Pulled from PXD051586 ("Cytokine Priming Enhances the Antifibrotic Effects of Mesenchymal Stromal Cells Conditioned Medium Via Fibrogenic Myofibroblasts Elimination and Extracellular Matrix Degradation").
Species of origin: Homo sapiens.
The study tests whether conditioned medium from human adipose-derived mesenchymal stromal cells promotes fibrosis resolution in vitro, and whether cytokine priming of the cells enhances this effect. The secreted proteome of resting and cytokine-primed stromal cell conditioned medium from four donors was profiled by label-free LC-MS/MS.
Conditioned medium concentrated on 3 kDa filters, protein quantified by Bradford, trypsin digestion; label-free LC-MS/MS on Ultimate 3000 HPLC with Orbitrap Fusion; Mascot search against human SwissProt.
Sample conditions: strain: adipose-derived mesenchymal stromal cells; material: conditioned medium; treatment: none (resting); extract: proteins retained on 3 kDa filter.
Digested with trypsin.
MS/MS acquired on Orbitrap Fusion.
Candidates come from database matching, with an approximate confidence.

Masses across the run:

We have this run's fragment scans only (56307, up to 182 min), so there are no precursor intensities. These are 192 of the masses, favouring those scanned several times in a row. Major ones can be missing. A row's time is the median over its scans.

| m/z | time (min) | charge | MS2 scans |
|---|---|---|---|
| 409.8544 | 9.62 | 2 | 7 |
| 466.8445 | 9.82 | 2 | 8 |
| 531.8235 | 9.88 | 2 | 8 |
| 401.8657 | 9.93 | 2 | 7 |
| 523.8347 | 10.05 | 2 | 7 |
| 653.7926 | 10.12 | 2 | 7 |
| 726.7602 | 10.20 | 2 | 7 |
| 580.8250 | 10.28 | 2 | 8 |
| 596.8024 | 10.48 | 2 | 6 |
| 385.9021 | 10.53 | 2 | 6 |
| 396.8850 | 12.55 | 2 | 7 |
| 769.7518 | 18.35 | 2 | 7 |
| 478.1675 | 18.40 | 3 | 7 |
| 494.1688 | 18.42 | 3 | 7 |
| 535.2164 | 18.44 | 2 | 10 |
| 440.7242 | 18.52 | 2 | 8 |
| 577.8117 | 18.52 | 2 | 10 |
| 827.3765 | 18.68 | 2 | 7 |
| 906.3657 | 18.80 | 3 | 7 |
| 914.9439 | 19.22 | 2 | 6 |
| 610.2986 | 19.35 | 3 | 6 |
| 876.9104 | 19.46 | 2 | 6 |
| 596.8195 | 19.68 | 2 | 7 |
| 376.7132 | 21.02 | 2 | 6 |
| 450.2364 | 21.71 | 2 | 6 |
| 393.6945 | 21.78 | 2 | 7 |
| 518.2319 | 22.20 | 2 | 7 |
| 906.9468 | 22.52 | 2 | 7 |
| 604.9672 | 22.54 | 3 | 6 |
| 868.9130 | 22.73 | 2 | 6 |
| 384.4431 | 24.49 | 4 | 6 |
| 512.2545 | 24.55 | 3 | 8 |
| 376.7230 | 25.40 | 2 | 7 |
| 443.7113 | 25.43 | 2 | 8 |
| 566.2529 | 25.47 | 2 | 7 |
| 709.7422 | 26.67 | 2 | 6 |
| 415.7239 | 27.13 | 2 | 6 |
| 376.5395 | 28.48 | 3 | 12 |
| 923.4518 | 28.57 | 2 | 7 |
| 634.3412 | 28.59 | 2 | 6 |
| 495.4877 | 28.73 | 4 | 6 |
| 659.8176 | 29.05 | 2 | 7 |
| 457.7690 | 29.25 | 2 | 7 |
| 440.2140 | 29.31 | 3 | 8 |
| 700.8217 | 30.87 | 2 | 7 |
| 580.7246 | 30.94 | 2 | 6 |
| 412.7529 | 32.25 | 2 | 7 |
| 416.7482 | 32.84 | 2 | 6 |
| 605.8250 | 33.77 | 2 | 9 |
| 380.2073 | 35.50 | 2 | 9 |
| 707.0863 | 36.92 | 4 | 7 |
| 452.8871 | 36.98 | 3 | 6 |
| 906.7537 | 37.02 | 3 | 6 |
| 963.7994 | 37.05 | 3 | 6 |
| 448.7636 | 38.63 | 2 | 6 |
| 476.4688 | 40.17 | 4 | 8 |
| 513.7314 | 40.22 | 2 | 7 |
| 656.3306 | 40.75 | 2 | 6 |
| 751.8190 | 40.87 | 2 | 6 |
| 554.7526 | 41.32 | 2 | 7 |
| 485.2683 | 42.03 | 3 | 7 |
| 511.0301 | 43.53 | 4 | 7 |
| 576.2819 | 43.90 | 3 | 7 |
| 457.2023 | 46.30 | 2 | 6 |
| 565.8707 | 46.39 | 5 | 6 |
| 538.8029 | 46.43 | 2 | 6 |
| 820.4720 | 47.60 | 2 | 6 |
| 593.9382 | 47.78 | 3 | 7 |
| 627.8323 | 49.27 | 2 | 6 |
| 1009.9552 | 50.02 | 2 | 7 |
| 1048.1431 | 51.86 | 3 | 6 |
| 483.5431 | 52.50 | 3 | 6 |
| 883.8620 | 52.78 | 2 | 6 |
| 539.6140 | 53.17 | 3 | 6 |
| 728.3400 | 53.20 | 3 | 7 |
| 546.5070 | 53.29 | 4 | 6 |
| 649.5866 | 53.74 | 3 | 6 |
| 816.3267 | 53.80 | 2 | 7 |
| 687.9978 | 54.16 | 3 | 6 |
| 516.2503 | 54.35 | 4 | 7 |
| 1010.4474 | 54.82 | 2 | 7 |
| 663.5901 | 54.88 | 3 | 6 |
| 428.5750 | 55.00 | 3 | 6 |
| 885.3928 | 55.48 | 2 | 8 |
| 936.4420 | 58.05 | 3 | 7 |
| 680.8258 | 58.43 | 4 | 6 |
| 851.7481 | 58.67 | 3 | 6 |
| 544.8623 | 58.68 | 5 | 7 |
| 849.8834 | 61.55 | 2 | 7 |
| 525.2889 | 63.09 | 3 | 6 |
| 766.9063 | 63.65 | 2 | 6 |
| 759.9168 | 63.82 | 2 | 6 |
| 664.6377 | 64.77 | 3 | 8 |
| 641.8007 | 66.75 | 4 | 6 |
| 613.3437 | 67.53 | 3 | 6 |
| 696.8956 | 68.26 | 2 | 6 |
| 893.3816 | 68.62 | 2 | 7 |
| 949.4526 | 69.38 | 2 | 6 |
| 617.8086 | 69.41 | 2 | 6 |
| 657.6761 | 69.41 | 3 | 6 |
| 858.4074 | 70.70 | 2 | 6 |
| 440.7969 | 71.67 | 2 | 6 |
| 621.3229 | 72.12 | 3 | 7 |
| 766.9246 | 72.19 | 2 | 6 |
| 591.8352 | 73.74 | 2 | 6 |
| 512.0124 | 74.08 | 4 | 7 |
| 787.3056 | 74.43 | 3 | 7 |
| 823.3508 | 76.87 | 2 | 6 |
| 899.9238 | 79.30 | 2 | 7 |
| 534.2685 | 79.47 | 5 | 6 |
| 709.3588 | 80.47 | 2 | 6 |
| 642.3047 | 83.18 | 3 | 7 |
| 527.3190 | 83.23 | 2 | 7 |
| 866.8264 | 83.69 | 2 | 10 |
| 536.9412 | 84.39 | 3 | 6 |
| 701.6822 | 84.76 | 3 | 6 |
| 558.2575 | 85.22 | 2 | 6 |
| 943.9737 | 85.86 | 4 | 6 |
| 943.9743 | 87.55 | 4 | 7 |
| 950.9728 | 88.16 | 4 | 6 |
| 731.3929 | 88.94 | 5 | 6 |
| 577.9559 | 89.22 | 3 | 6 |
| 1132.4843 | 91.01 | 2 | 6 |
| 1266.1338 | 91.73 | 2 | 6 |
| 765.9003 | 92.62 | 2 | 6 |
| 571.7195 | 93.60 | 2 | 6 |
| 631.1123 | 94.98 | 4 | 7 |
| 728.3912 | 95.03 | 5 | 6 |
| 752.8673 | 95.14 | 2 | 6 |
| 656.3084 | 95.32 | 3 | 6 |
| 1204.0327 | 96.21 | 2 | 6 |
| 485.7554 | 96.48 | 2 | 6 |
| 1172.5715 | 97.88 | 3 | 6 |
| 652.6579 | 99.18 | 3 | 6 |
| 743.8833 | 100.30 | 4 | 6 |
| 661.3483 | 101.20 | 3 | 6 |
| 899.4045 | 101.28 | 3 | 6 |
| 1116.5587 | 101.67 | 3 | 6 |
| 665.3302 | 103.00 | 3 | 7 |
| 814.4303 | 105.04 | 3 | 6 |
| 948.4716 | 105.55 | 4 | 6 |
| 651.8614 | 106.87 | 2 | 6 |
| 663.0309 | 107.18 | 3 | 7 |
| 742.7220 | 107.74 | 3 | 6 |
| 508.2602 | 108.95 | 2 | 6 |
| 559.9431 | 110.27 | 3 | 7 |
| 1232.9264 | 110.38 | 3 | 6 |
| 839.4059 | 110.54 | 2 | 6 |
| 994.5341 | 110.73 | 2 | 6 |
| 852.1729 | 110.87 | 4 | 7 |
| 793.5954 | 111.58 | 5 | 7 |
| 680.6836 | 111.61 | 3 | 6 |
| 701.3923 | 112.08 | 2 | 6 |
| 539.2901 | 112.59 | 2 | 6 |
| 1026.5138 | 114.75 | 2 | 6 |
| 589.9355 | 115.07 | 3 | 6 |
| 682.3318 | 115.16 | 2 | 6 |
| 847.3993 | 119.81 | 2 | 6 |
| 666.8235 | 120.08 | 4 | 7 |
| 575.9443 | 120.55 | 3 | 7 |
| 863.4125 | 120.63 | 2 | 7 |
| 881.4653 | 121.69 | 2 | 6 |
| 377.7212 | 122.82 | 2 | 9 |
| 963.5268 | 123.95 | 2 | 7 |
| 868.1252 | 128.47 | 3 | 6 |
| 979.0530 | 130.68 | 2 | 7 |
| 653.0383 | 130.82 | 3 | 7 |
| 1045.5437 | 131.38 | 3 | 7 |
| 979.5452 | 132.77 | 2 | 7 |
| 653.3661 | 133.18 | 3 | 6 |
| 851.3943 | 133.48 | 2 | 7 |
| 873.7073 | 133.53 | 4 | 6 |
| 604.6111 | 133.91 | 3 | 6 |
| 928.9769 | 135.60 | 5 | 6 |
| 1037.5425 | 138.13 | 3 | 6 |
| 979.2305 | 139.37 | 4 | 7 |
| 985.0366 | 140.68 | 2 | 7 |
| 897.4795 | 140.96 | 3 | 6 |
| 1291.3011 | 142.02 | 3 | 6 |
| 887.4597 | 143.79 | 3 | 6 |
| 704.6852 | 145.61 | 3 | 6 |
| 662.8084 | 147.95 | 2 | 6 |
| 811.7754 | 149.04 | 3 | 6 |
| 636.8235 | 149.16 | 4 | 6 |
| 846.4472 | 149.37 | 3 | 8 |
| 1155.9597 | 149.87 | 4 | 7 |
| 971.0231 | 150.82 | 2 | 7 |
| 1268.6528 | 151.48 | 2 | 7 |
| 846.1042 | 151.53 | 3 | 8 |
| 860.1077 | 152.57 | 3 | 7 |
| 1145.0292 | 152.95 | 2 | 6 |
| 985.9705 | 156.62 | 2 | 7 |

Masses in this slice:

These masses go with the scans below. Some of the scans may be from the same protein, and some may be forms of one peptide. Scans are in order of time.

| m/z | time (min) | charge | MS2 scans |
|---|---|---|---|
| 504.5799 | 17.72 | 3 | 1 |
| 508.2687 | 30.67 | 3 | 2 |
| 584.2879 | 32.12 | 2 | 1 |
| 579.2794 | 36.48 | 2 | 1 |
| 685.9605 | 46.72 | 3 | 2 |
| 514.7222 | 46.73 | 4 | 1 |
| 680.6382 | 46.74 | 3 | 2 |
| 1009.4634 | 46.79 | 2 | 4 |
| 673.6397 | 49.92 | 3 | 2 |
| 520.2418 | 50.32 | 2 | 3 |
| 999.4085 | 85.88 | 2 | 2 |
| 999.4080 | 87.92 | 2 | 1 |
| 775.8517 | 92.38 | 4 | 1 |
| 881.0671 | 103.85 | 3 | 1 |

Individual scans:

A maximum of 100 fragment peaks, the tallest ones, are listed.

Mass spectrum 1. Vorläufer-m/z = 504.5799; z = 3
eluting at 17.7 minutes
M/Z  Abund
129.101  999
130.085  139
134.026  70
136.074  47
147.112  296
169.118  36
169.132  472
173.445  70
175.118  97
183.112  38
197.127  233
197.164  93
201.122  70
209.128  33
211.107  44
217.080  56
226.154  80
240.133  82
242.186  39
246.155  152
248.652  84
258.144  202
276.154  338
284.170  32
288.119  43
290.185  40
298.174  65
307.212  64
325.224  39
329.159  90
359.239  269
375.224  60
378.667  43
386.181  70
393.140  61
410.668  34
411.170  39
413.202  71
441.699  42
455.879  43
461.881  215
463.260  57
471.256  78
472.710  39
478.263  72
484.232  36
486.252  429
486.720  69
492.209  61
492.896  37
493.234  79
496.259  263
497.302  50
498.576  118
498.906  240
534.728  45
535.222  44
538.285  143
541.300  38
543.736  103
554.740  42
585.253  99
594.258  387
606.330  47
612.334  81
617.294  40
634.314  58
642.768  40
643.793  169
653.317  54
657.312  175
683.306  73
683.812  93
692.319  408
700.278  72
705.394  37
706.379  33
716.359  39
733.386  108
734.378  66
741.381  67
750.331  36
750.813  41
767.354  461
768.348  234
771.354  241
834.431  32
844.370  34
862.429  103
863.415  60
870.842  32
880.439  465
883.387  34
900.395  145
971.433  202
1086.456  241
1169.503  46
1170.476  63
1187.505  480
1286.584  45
Peptide candidates:
1. KPVTDAENC[+58.0055]HLAR, 0.99
Marked peaks:
1187.51  y10+
692.32  y12++
594.26  y10++
359.24  y3+
771.35  y6+
1086.46  y9+
498.91  precursor-NH3+++
461.88  y12+++
971.43  y8+
657.31  y5+
643.79  y11++
246.16  y2+
900.40  y7+
498.58  precursor-H2O+++
543.74  y9++
585.25  y10-H2O++
175.12  y1+
683.81  y12-NH3++
329.16  y5++
248.65  y4++
612.33  b6+
226.15  b2+
683.31  y12-H2O++
413.20  internal PVTD
386.18  y6++
741.38  b7+
298.17  internal PVT
307.21  b3-H2O+
1170.48  y10-NH3+
1169.50  y10-H2O+
534.73  y9-H2O++
1286.58  y11+
535.22  y9-NH3++
288.12  internal TDA
441.70  y7-H2O++
325.22  b3+
541.30  b5+
209.13  b2-NH3+

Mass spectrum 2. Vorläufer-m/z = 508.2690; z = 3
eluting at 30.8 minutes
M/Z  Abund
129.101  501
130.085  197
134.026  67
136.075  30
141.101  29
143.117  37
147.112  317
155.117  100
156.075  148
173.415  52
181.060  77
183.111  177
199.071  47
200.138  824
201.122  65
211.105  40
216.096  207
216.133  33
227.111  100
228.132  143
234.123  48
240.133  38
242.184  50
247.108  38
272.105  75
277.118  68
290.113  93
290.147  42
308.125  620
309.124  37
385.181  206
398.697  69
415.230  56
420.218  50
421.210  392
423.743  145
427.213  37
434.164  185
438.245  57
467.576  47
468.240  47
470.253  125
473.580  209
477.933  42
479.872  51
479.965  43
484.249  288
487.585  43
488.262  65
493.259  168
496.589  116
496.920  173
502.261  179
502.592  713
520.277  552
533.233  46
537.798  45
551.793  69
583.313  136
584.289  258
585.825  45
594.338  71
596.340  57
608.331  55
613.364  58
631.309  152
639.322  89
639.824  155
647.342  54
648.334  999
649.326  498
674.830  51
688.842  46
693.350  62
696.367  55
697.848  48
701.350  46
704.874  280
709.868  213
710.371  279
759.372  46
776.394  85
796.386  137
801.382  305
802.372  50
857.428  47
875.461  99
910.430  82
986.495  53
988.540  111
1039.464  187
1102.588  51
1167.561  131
Peptide candidates:
1. NLKKENFEVLC[+58.0055]K, 0.99
Marked peaks:
648.33  y10++
200.14  a2+
502.59  precursor-NH3+++
308.13  y2+
520.28  y4+
129.10  y1-H2O+
649.33  y5+
421.21  y3+
147.11  y1+
704.87  y11++
710.37  b6-NH3+
584.29  y9++
130.09  y1-NH3+
1039.46  y8+
502.26  b8++
493.26  b8-H2O++
639.82  y10-NH3++
631.31  y5-H2O+
228.13  b2+
796.39  y6+
1167.56  y9+
470.25  y11+++
290.11  y2-H2O+
639.32  y10-H2O++
910.43  y7+
398.70  y6++
551.79  b9++
277.12  internal FE
613.36  b5+
596.34  b5-NH3+
608.33  b10++
696.37  y11-NH3++
986.50  b8-NH3+
1102.59  b9+
242.18  internal LK
688.84  b11++
211.11  b2-NH3+

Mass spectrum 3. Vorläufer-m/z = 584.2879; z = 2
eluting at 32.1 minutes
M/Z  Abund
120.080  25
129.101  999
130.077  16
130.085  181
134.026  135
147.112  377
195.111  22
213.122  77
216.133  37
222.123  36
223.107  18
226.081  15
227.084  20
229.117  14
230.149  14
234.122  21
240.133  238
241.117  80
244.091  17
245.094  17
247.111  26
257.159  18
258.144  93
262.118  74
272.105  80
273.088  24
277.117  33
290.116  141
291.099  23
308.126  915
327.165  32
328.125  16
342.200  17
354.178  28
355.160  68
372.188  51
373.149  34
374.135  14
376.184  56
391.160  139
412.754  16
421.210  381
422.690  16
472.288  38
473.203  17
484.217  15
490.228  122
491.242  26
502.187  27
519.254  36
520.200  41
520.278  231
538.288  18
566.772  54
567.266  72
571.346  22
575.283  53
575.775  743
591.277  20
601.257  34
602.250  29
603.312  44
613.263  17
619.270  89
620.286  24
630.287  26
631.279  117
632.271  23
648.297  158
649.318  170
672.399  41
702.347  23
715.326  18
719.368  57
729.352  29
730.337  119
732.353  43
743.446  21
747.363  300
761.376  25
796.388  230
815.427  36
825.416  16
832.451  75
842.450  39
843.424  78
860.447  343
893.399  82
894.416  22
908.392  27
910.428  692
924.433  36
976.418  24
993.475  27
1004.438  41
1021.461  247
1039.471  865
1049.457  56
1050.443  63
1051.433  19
Against scan 2, this peptide measures about 355.22 Da lighter. Recurring here: scan 2's y1+, y2+, y3+, y4+, y5+, y6+, y7+ and y8+. Moved by the same mass: that scan's b5+ to 258.14 (b2+ here), b9+ to 747.36 (b6+ here).
Peptide candidates:
1. KENFEVLC[+58.0055]K, 0.99
Marked peaks:
129.10  y1-H2O+
308.13  y2+
1039.47  y8+
575.78  precursor-NH3++
910.43  y7+
421.21  y3+
147.11  y1+
860.45  b7+
747.36  b6+
1021.46  b8+
240.13  b2-H2O+
520.28  y4+
796.39  y6+
130.09  y1-NH3+
649.32  y5+
648.30  b5+
290.12  y2-H2O+
391.16  internal ENF
490.23  internal NFEV
730.34  b6-NH3+
258.14  b2+
893.40  y7-NH3+
241.12  b2-NH3+
843.42  b7-NH3+
832.45  a7+
262.12  internal NF
355.16  b3-NH3+
719.37  a6+
376.18  internal FEV
575.28  precursor-H2O++
372.19  b3+
520.20  internal ENFE
1004.44  b8-NH3+
519.25  b4+
373.15  internal ENF-H2O
277.12  internal FE
729.35  b6-H2O+
354.18  b3-H2O+
630.29  b5-H2O+
120.08  Imm-F
291.10  y2-NH3+
234.12  internal NF-CO
342.20  internal EVL
244.09  internal EN
226.08  internal EN-H2O
230.15  a2+
229.12  internal EV

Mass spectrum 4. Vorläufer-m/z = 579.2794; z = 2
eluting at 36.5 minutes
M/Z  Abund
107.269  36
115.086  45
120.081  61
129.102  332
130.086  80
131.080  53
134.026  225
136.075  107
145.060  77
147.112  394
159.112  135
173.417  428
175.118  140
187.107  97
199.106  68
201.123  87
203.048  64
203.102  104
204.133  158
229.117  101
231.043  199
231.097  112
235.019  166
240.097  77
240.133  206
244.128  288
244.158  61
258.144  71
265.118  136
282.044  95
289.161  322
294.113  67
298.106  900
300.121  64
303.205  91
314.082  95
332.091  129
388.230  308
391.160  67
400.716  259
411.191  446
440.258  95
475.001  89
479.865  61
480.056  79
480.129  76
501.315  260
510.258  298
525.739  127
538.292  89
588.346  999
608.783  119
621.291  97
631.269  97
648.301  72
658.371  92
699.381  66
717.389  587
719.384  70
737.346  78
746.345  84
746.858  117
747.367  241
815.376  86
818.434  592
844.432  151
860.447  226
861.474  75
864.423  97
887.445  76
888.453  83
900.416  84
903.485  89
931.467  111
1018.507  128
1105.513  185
Relative to scan 3, the neutral mass is about 10.02 Da lighter. Recurring here: that scan's b2+, b5+, b6+, b7+ and y1+. Shifted by that mass: that scan's y2+ to 298.11, y3+ to 411.19, y4+ to 510.26, y7+ to 900.42.
Peptide candidates:
1. KENFEVLC[+47.9847]K, 0.90
Marked peaks:
298.11  y2+
411.19  y3+
147.11  y1+
129.10  y1-H2O+
510.26  y4+
747.37  b6+
860.45  b7+
240.13  b2-H2O+
621.29  y5-H2O+
631.27  b5-NH3+
900.42  y7+
130.09  y1-NH3+
648.30  b5+
258.14  b2+
391.16  internal ENF
120.08  Imm-F

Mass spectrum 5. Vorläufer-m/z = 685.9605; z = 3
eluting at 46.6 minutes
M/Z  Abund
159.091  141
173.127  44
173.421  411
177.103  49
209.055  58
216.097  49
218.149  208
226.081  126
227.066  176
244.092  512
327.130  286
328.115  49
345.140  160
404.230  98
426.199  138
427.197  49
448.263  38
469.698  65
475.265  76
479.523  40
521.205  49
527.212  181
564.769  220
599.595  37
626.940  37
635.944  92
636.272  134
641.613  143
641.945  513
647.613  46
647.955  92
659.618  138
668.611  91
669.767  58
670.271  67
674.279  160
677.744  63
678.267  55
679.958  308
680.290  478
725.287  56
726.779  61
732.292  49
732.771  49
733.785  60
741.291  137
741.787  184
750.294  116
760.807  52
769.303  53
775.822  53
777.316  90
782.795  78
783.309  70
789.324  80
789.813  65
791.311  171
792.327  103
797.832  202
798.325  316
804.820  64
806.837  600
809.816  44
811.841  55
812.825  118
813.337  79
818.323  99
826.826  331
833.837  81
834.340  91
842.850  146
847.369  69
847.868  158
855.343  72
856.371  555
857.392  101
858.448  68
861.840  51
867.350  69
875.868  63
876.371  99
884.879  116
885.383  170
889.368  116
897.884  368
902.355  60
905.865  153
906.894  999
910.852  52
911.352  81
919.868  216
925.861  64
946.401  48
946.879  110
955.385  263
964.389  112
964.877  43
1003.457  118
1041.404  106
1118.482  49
Peptide candidates:
1. DQTVIQNTDGNNNEAWAK with a calcium ion in place of two protons (+37.947 Da); the site is not settled, 0.40
2. other, 0.60
Marked peaks:
906.89  y16++
806.84  y14++
856.37  y15++
244.09  b2+
680.29  precursor-NH3+++
897.88  y16-H2O++
798.33  y14-NH3++
679.96  precursor-H2O+++
327.13  b3-H2O+
218.15  y2+
797.83  y14-H2O++
741.79  y13-NH3++
227.07  b2-NH3+
345.14  b3+
159.09  Imm-W
426.20  b4-H2O+
741.29  y13-H2O++
226.08  b2-H2O+
1003.46  y9+
750.29  y13++
404.23  y3+
475.27  y4+
847.37  y15-H2O++
328.12  b3-NH3+
216.10  a2+
647.61  y17+++

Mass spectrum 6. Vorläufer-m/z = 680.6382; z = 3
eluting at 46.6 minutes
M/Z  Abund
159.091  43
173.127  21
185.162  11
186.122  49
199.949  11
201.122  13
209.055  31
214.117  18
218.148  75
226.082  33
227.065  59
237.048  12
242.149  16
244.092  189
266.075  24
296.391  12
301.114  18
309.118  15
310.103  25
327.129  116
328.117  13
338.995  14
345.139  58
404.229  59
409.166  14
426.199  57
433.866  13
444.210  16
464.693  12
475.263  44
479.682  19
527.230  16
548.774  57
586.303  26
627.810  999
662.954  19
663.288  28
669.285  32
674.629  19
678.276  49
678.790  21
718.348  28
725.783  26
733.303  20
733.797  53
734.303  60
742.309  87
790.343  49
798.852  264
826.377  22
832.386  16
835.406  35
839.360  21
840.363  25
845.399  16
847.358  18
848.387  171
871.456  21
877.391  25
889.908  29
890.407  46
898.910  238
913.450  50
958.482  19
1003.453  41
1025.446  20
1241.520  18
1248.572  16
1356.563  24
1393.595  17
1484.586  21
Peptide candidates:
1. DQTVIQNTDGNNNEAWAK plus a sodium ion in place of a proton (+21.982 Da), site not determined, 0.90
Marked peaks:
798.85  y14++
898.91  y16++
244.09  b2+
848.39  y15++
327.13  b3-H2O+
742.31  y13++
218.15  y2+
734.30  y13-NH3++ 13C
227.07  b2-NH3+
404.23  y3+
345.14  b3+
426.20  b4-H2O+
733.80  y13-NH3++
790.34  y14-NH3++
678.28  y12++
890.41  y16-NH3++
475.26  y4+
159.09  Imm-W
1003.45  y9+
226.08  b2-H2O+
889.91  y16-H2O++
718.35  y6+
586.30  y5-H2O+
733.30  y13-H2O++
674.63  precursor-H2O+++
1241.52  y11+
444.21  b4+
242.15  internal IQ
832.39  y7+
201.12  y2-NH3+
328.12  b3-NH3+

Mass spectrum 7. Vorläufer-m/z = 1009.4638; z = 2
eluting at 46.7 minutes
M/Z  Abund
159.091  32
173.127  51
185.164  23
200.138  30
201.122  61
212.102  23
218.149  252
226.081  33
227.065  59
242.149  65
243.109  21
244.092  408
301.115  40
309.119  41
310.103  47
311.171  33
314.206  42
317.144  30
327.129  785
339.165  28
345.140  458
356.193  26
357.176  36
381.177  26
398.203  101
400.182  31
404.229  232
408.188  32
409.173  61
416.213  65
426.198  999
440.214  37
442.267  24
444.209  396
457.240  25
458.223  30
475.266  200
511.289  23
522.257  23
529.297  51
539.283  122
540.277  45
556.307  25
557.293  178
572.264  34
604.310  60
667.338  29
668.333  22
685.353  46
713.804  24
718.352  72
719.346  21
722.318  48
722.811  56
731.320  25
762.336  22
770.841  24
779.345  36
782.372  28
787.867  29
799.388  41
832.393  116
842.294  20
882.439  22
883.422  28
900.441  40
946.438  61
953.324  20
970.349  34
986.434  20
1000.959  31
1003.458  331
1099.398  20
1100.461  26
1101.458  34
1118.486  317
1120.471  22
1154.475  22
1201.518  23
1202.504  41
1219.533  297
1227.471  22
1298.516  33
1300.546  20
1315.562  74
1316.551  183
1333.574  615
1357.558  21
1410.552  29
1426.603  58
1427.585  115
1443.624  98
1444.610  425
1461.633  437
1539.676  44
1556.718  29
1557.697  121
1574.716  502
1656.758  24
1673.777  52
Compared with scan 6, this peptide measures about 21.98 Da lighter. The peaks in common include scan 6's b3+, b4+, y2+, y3+, y4+, y6+, y7+ and y9+. Shifted by that mass, divided by the ion's charge: scan 6's y11+ to 1219.53, y13++ to 731.32, y14++ to 787.87.
Peptide candidates:
1. DQTVIQNTDGNNNEAWAK, 0.99
Marked peaks:
426.20  b4-H2O+
327.13  b3-H2O+
1333.57  y12+
1574.72  y14+
345.14  b3+
1461.63  y13+
1444.61  y13-NH3+
244.09  b2+
444.21  b4+
1003.46  y9+
1118.49  y10+
1219.53  y11+
218.15  y2+
404.23  y3+
475.27  y4+
1316.55  y12-NH3+
557.29  b5+
539.28  b5-H2O+
1557.70  y14-NH3+
832.39  y7+
1443.62  y13-H2O+
1315.56  y12-H2O+
718.35  y6+
416.21  a4+
242.15  internal IQ
946.44  y8+
201.12  y2-NH3+
604.31  y5+
227.07  b2-NH3+
722.81  y13-NH3++
1673.78  y15+
529.30  a5+
722.32  y13-H2O++
685.35  b6+
314.21  internal TVI
799.39  b7+
1202.50  y11-NH3+
900.44  b8+
779.35  y14-NH3++
1101.46  y10-NH3+
226.08  b2-H2O+
159.09  Imm-W
1000.96  precursor-NH3++
200.14  y2-H2O+
317.14  a3+
787.87  y14++
1556.72  y14-H2O+
667.34  b6-H2O+
883.42  b8-NH3+
782.37  b7-NH3+
356.19  internal IQN
457.24  internal IQNT
731.32  y13++
442.27  internal QTVI
1656.76  y15-NH3+
1201.52  y11-H2O+
882.44  b8-H2O+
243.11  internal QN
986.43  y9-NH3+

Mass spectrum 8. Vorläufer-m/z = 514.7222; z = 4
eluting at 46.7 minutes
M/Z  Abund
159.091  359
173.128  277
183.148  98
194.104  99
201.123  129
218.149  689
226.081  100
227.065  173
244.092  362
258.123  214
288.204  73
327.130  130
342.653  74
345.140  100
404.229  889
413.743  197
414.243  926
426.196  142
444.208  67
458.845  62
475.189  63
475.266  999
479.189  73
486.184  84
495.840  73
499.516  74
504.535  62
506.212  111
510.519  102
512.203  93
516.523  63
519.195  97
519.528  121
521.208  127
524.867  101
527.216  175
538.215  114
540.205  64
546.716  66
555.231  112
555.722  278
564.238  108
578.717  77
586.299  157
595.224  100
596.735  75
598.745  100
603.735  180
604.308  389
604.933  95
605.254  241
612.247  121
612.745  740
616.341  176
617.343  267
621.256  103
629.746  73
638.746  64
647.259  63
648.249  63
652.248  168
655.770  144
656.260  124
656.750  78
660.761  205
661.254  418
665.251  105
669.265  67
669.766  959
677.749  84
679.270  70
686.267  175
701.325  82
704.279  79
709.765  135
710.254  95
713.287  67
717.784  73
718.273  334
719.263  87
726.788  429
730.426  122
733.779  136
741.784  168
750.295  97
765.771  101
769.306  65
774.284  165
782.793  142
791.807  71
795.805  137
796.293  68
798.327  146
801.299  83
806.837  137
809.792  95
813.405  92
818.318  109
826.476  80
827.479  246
Against scan 7, the neutral mass is about 37.95 Da heavier. The peaks in common include that scan's b2+, b3+, b4+, y2+, y3+, y4+ and y5+. Shifted by that mass, divided by the ion's charge: scan 7's y13++ to 750.30, y14++ to 806.84.
Peptide candidates:
1. DQTVIQNTDGNNNEAWAK and a calcium ion in place of two protons (+37.947 Da), position not fixed by the fragments, 0.90
Marked peaks:
475.27  y4+
404.23  y3+
218.15  y2+
604.31  y5+
244.09  b2+
159.09  Imm-W
686.27  y12++
227.07  b2-NH3+
741.78  y13-NH3++
586.30  y5-H2O+
798.33  y14-NH3++
426.20  b4-H2O+
806.84  y14++
327.13  b3-H2O+
201.12  y2-NH3+
226.08  b2-H2O+
345.14  b3+
194.10  y3-NH3++
750.30  y13++
677.75  y12-NH3++
701.33  y6-NH3+
578.72  y10++
444.21  b4+

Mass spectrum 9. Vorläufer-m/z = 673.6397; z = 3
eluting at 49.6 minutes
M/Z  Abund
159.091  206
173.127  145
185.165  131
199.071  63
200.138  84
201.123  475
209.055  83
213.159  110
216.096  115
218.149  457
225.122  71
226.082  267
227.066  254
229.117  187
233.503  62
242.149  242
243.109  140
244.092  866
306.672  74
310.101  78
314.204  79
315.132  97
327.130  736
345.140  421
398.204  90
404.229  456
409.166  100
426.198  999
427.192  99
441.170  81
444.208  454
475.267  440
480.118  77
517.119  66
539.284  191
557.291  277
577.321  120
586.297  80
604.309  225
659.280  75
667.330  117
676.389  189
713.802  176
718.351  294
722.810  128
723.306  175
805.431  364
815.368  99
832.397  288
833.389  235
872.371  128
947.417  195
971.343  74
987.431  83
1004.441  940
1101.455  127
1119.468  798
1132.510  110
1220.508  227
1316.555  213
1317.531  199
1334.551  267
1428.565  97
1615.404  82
Against scan 7, the neutral mass is about 0.98 Da heavier. Recurring here: that scan's b4+, b5+, y2+, y3+, y4+, y5+, y6+ and y7+. Shifted by that mass: scan 7's y8+ to 947.42, y9+ to 1004.44, y10+ to 1119.47, y11+ to 1220.51, y12+ to 1334.55.
Peptide candidates:
1. DQTVIQNTDGN[+0.9840]NNEAWAK, 0.85
2. DQTVIQNTDGNN[+0.9840]NEAWAK, 0.10
Marked peaks, taking the likeliest candidate:
426.20  b4-H2O+
1004.44  y9+
244.09  b2+
1119.47  y10+
327.13  b3-H2O+
201.12  y2-NH3+
218.15  y2+
404.23  y3+
444.21  b4+
475.27  y4+
345.14  b3+
718.35  y6+
832.40  y7+
557.29  b5+
1334.55  y12+
226.08  b2-H2O+
227.07  b2-NH3+
242.15  internal IQ
1220.51  y11+
604.31  y5+
1316.56  y12-H2O+
159.09  Imm-W
1317.53  y12-NH3+
947.42  y8+
539.28  b5-H2O+
723.31  y13-NH3++
243.11  internal QN
185.17  internal VI-CO
722.81  y13-H2O++
1101.46  y10-H2O+
216.10  a2+
213.16  internal VI
815.37  y7-NH3+
315.13  internal NEA
200.14  y2-H2O+
586.30  y5-H2O+
314.20  internal TVI

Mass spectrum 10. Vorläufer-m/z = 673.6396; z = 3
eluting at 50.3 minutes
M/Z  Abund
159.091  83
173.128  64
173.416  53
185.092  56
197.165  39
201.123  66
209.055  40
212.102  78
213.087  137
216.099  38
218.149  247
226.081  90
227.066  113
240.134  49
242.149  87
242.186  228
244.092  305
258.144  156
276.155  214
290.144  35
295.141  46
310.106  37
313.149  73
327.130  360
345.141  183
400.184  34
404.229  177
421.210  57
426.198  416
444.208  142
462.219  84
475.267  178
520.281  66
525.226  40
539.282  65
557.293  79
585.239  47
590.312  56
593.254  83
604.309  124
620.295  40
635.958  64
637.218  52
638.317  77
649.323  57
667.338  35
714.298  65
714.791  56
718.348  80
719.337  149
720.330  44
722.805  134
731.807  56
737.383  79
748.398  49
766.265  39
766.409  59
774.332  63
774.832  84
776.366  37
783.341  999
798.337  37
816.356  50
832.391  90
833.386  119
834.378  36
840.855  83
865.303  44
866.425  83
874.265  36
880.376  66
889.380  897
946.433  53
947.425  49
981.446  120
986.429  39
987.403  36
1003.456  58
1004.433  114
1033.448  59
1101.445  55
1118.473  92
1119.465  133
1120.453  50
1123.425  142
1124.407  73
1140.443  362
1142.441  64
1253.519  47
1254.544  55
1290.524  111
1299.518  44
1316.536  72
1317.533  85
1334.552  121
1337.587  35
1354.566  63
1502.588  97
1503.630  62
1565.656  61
The same precursor as scan 9. A modification may sit on another residue here, which would move the fragments between the two sites. Recurring here: that scan's y2+, y3+, y4+, y5+, y8+, y9+, y10+ and y12+.
Peptide candidates:
1. DQTVIQNTDGNNN[+0.9840]EAWAK, 0.70
2. DQTVIQNTDGNN[+0.9840]NEAWAK, 0.15
3. DQTVIQNTDGN[+0.9840]NNEAWAK, 0.10
Marked peaks, taking the likeliest candidate:
426.20  b4-H2O+
327.13  b3-H2O+
244.09  b2+
218.15  y2+
345.14  b3+
475.27  y4+
404.23  y3+
719.34  y6+
444.21  b4+
722.81  y13-H2O++
1119.47  y10+
604.31  y5+
1334.55  y12+
833.39  y7+
1004.43  y9+
227.07  b2-NH3+
226.08  b2-H2O+
1317.53  y12-NH3+
159.09  Imm-W
557.29  b5+
1316.54  y12-H2O+
201.12  y2-NH3+
539.28  b5-H2O+
731.81  y13++
1101.45  y10-H2O+
816.36  y7-NH3+
947.43  y8+
986.43  y9-H2O+
216.10  a2+
987.40  y9-NH3+
667.34  b6-H2O+

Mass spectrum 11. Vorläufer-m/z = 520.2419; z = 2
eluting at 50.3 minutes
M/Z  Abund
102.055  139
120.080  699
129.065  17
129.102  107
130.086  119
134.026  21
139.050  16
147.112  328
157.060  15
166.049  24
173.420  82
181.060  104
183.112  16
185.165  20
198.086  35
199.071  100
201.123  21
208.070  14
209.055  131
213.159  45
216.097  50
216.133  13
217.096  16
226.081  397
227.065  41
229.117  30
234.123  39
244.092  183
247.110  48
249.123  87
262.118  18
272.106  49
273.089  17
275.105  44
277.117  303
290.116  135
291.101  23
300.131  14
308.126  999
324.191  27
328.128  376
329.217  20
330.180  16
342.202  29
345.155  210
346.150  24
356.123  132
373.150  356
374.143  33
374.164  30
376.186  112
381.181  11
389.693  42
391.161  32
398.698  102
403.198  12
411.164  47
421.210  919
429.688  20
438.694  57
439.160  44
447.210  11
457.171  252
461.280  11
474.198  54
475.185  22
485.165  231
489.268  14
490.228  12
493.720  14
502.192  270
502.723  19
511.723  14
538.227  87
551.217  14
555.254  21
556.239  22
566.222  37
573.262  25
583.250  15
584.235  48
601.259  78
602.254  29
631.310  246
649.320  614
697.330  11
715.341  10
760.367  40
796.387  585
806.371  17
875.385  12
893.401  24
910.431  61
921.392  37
Compared with scan 3, this peptide measures about 128.09 Da lighter. The peaks in common include scan 3's y1+, y2+, y3+, y5+, y6+ and y7+. Shifted by that mass: that scan's b3+ to 244.09 (b2+ here), b4+ to 391.16 (b3+ here).
Peptide candidates:
1. ENFEVLC[+58.0055]K, 0.99
Marked peaks:
308.13  y2+
421.21  y3+
120.08  Imm-F
649.32  y5+
796.39  y6+
226.08  b2-H2O+
373.15  b3-H2O+
147.11  y1+
277.12  internal FE
502.19  b4-H2O+
631.31  y5-H2O+
244.09  b2+
102.06  a1+
290.12  y2-H2O+
130.09  y1-NH3+
376.19  internal FEV
129.10  y1-H2O+
398.70  y6++
249.12  internal FE-CO
601.26  b5-H2O+
910.43  y7+
216.10  a2+
247.11  internal LC[+58.0055]-CO
213.16  internal VL
275.11  internal LC[+58.0055]
389.69  y6-H2O++
227.07  b2-NH3+
234.12  internal NF-CO
391.16  b3+
229.12  internal EV
342.20  internal EVL
324.19  internal EVL-H2O
893.40  y7-NH3+
291.10  y2-NH3+
201.12  internal EV-CO
185.17  internal VL-CO
262.12  internal NF
511.72  precursor-NH3++
489.27  internal FEVL
490.23  internal NFEV
403.20  y3-H2O+
447.21  y7-NH3++

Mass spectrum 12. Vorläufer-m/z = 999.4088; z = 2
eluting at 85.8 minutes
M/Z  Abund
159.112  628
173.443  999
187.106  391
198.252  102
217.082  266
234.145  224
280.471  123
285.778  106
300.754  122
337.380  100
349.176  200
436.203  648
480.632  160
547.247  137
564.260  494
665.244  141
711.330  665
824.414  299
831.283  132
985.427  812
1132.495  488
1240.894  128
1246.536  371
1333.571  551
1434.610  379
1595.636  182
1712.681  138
Peptide candidates:
1. SVTDC[+58.0055]TSNFC[+58.0055]LFQSN[+0.9840]SK, 0.98
Marked peaks:
985.43  y8+
711.33  y6+
436.20  y4+
159.11  a2+
1333.57  y11+
564.26  y5+
1132.50  y9+
187.11  b2+
1434.61  y12+
1246.54  y10+
824.41  y7+
217.08  internal TD
234.15  y2+
349.18  y3+
1595.64  y13+
665.24  b6+

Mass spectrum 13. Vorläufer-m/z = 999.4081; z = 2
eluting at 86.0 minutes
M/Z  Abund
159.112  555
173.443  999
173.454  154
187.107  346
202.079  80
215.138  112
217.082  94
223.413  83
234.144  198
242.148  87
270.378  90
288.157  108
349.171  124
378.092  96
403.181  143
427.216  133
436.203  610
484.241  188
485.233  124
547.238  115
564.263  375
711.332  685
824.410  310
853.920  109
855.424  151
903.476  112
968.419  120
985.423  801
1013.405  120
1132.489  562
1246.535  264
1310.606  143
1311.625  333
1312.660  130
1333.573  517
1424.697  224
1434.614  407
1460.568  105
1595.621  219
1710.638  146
The same precursor as scan 12 and at about the same time. Recurring here: that scan's y6+, y7+, y8+, y9+, y10+, y11+, y12+ and y13+.
Peptide candidates:
1. SVTDC[+58.0055]TSNFC[+58.0055]LFQSN[+0.9840]SK, 0.99
Marked peaks:
985.42  y8+
711.33  y6+
436.20  y4+
1132.49  y9+
159.11  a2+
1333.57  y11+
1434.61  y12+
564.26  y5+
187.11  b2+
824.41  y7+
1246.54  y10+
1595.62  y13+
234.14  y2+
1710.64  y14+
403.18  b4+
349.17  y3+
547.24  y5-NH3+
288.16  b3+
378.09  internal TDC[+58.0055]
217.08  internal TD

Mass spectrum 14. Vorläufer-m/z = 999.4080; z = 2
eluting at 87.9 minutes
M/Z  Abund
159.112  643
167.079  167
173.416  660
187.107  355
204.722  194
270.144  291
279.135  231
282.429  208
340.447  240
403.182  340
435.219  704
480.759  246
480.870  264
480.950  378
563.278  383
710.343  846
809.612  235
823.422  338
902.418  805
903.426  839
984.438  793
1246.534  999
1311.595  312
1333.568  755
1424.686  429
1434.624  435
The same precursor as scan 13, but 2 min later. A modification may sit on another residue here, which would move the fragments between the two sites. Recurring here: scan 13's b2+, b4+, y10+, y11+ and y12+.
Peptide candidates:
1. SVTDC[+58.0055]TSN[+0.9840]FC[+58.0055]LFQSNSK, 0.95
Marked peaks:
1246.53  y10+
710.34  y6+
984.44  y8+
1333.57  y11+
435.22  y4+
159.11  a2+
1434.62  y12+
563.28  y5+
187.11  b2+
403.18  b4+
823.42  y7+
270.14  b3-H2O+

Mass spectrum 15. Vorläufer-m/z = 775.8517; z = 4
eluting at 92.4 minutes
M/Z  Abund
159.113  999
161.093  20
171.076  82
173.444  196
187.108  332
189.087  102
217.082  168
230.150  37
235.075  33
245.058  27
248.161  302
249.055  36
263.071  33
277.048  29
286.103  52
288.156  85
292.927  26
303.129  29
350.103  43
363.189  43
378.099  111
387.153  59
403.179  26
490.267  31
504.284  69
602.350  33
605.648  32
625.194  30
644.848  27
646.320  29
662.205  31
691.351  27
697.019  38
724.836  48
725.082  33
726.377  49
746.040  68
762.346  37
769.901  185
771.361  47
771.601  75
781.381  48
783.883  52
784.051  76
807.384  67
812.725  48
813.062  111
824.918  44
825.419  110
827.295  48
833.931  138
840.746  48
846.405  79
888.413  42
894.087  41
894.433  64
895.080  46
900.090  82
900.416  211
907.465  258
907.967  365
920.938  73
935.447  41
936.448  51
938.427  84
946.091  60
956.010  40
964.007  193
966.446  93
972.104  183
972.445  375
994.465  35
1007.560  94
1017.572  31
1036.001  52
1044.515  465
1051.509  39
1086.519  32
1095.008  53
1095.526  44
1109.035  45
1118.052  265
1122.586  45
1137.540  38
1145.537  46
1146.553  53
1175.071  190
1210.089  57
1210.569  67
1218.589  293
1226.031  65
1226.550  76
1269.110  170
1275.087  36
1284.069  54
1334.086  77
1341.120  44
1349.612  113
Compared with scan 13, this peptide measures about 1102.58 Da heavier. The peaks in common include that scan's b2+, b3+ and b4+.
Peptide candidates:
1. SVTDC[+58.0055]TSNFC[+58.0055]LFQSNSKDLLFRDDTK, 0.99
Marked peaks:
159.11  a2+
1044.52  y17++
972.45  y24+++ 13C
907.97  y15++ 13C
187.11  b2+
248.16  y2+
1218.59  y20++
1118.05  y18++
907.47  y15++
900.42  y22+++ 13C
964.01  y16++
1175.07  y19++
769.90  y13++
972.10  y24+++
1269.11  y21++
217.08  internal TD
833.93  y14++
1349.61  y22++
378.10  internal TDC[+58.0055]
813.06  y20+++ 13C
825.42  y14-NH3++
189.09  internal TS
1007.56  y8+
288.16  b3+
938.43  y23+++
171.08  internal TS-H2O
900.09  y22+++
846.41  y21+++
771.60  precursor-NH3++++
504.28  y8++
1210.09  y20-NH3++
1036.00  y17-NH3++
726.38  y12++
812.73  y20+++
781.38  y6+
771.36  precursor-H2O++++
1109.04  y18-H2O++
1122.59  y9+
1341.12  y22-NH3++
824.92  y14-H2O++
363.19  y3+
350.10  internal C[+58.0055]TS
230.15  y2-H2O+
249.06  internal DC[+58.0055]-CO
263.07  internal C[+58.0055]T
235.08  internal C[+58.0055]T-CO
277.05  internal DC[+58.0055]
403.18  b4+
161.09  internal TS-CO

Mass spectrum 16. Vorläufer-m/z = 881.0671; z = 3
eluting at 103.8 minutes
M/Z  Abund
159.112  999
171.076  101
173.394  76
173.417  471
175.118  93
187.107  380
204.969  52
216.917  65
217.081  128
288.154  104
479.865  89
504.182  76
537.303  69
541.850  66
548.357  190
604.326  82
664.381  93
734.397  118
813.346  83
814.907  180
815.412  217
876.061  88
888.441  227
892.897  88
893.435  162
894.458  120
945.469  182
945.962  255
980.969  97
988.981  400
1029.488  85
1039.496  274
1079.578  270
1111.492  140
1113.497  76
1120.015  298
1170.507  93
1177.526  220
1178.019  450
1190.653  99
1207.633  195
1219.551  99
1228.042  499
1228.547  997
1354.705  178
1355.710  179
Against scan 15, the neutral mass is about 459.20 Da lighter. Shared peaks include that scan's b2+ and b3+. Moved by the same mass, divided by the ion's charge: that scan's y8+ to 548.36 (y4+ here), y14++ to 604.33 (y10++ here), y16++ to 734.40 (y12++ here), y17++ to 814.91 (y13++ here), y18++ to 888.44 (y14++ here).
Peptide candidates:
1. SVTDC[+58.0055]TSNFC[+58.0055]LFQSNSKDLLFR, 0.99
Marked peaks:
159.11  a2+
1228.55  y20++ 13C
1228.04  y20++
1178.02  y19++ 13C
988.98  y16++
187.11  b2+
1120.02  y18++
1039.50  y17++
1079.58  y9+
945.96  y15++ 13C
888.44  y14++
1177.53  y19++
815.41  y13++ 13C
1207.63  y10+
548.36  y4+
945.47  y15++
814.91  y13++
1355.71  y11+ 13C
1354.71  y11+
1111.49  y18-NH3++
217.08  internal TD
734.40  y12++
288.15  b3+
175.12  y1+
604.33  y10++

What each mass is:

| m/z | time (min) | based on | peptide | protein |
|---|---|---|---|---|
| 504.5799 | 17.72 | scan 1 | KPVTDAENC[+58.0055]HLAR | TF of Bos taurus, a contaminant |
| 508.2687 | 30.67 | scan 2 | NLKKENFEVLC[+58.0055]K | TF of Bos taurus, a contaminant |
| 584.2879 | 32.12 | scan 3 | KENFEVLC[+58.0055]K | TF of Bos taurus, a contaminant |
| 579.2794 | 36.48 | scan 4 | KENFEVLC[+47.9847]K | TF of Bos taurus, a contaminant |
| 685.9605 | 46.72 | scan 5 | DQTVIQNTDGNNNEAWAK with a calcium ion in place of two protons (+37.947 Da); the site is not settled (only a guess) | TF of Bos taurus, a contaminant, if the peptide is right |
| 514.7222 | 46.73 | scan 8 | DQTVIQNTDGNNNEAWAK and a calcium ion in place of two protons (+37.947 Da), position not fixed by the fragments | TF of Bos taurus, a contaminant |
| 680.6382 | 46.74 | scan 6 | DQTVIQNTDGNNNEAWAK and a sodium ion in place of a proton (+21.982 Da), position not fixed by the fragments | TF of Bos taurus, a contaminant |
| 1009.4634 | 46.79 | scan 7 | DQTVIQNTDGNNNEAWAK | TF of Bos taurus, a contaminant |
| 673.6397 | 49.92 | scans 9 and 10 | DQTVIQNTDGN[+0.9840]NNEAWAK (site uncertain) | TF of Bos taurus, a contaminant |
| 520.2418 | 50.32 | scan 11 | ENFEVLC[+58.0055]K | TF of Bos taurus, a contaminant |
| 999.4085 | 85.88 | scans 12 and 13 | SVTDC[+58.0055]TSNFC[+58.0055]LFQSN[+0.9840]SK | TF of Bos taurus, a contaminant |
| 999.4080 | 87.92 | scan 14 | SVTDC[+58.0055]TSN[+0.9840]FC[+58.0055]LFQSNSK | TF of Bos taurus, a contaminant |
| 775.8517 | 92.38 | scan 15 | SVTDC[+58.0055]TSNFC[+58.0055]LFQSNSKDLLFRDDTK | TF of Bos taurus, a contaminant |
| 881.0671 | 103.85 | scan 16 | SVTDC[+58.0055]TSNFC[+58.0055]LFQSNSKDLLFR | TF of Bos taurus, a contaminant |

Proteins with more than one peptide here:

- Scans 1, 2, 3, 4, 6, 7, 8, 9, 10, 11, 12, 13, 14, 15 and 16: 8 peptides of Serotransferrin (TF, Q29443, Bos taurus), a common contaminant. These scans cover residues 561-590, 595-607 and 637-662 of its 704 residues. Scan 5 may belong here too.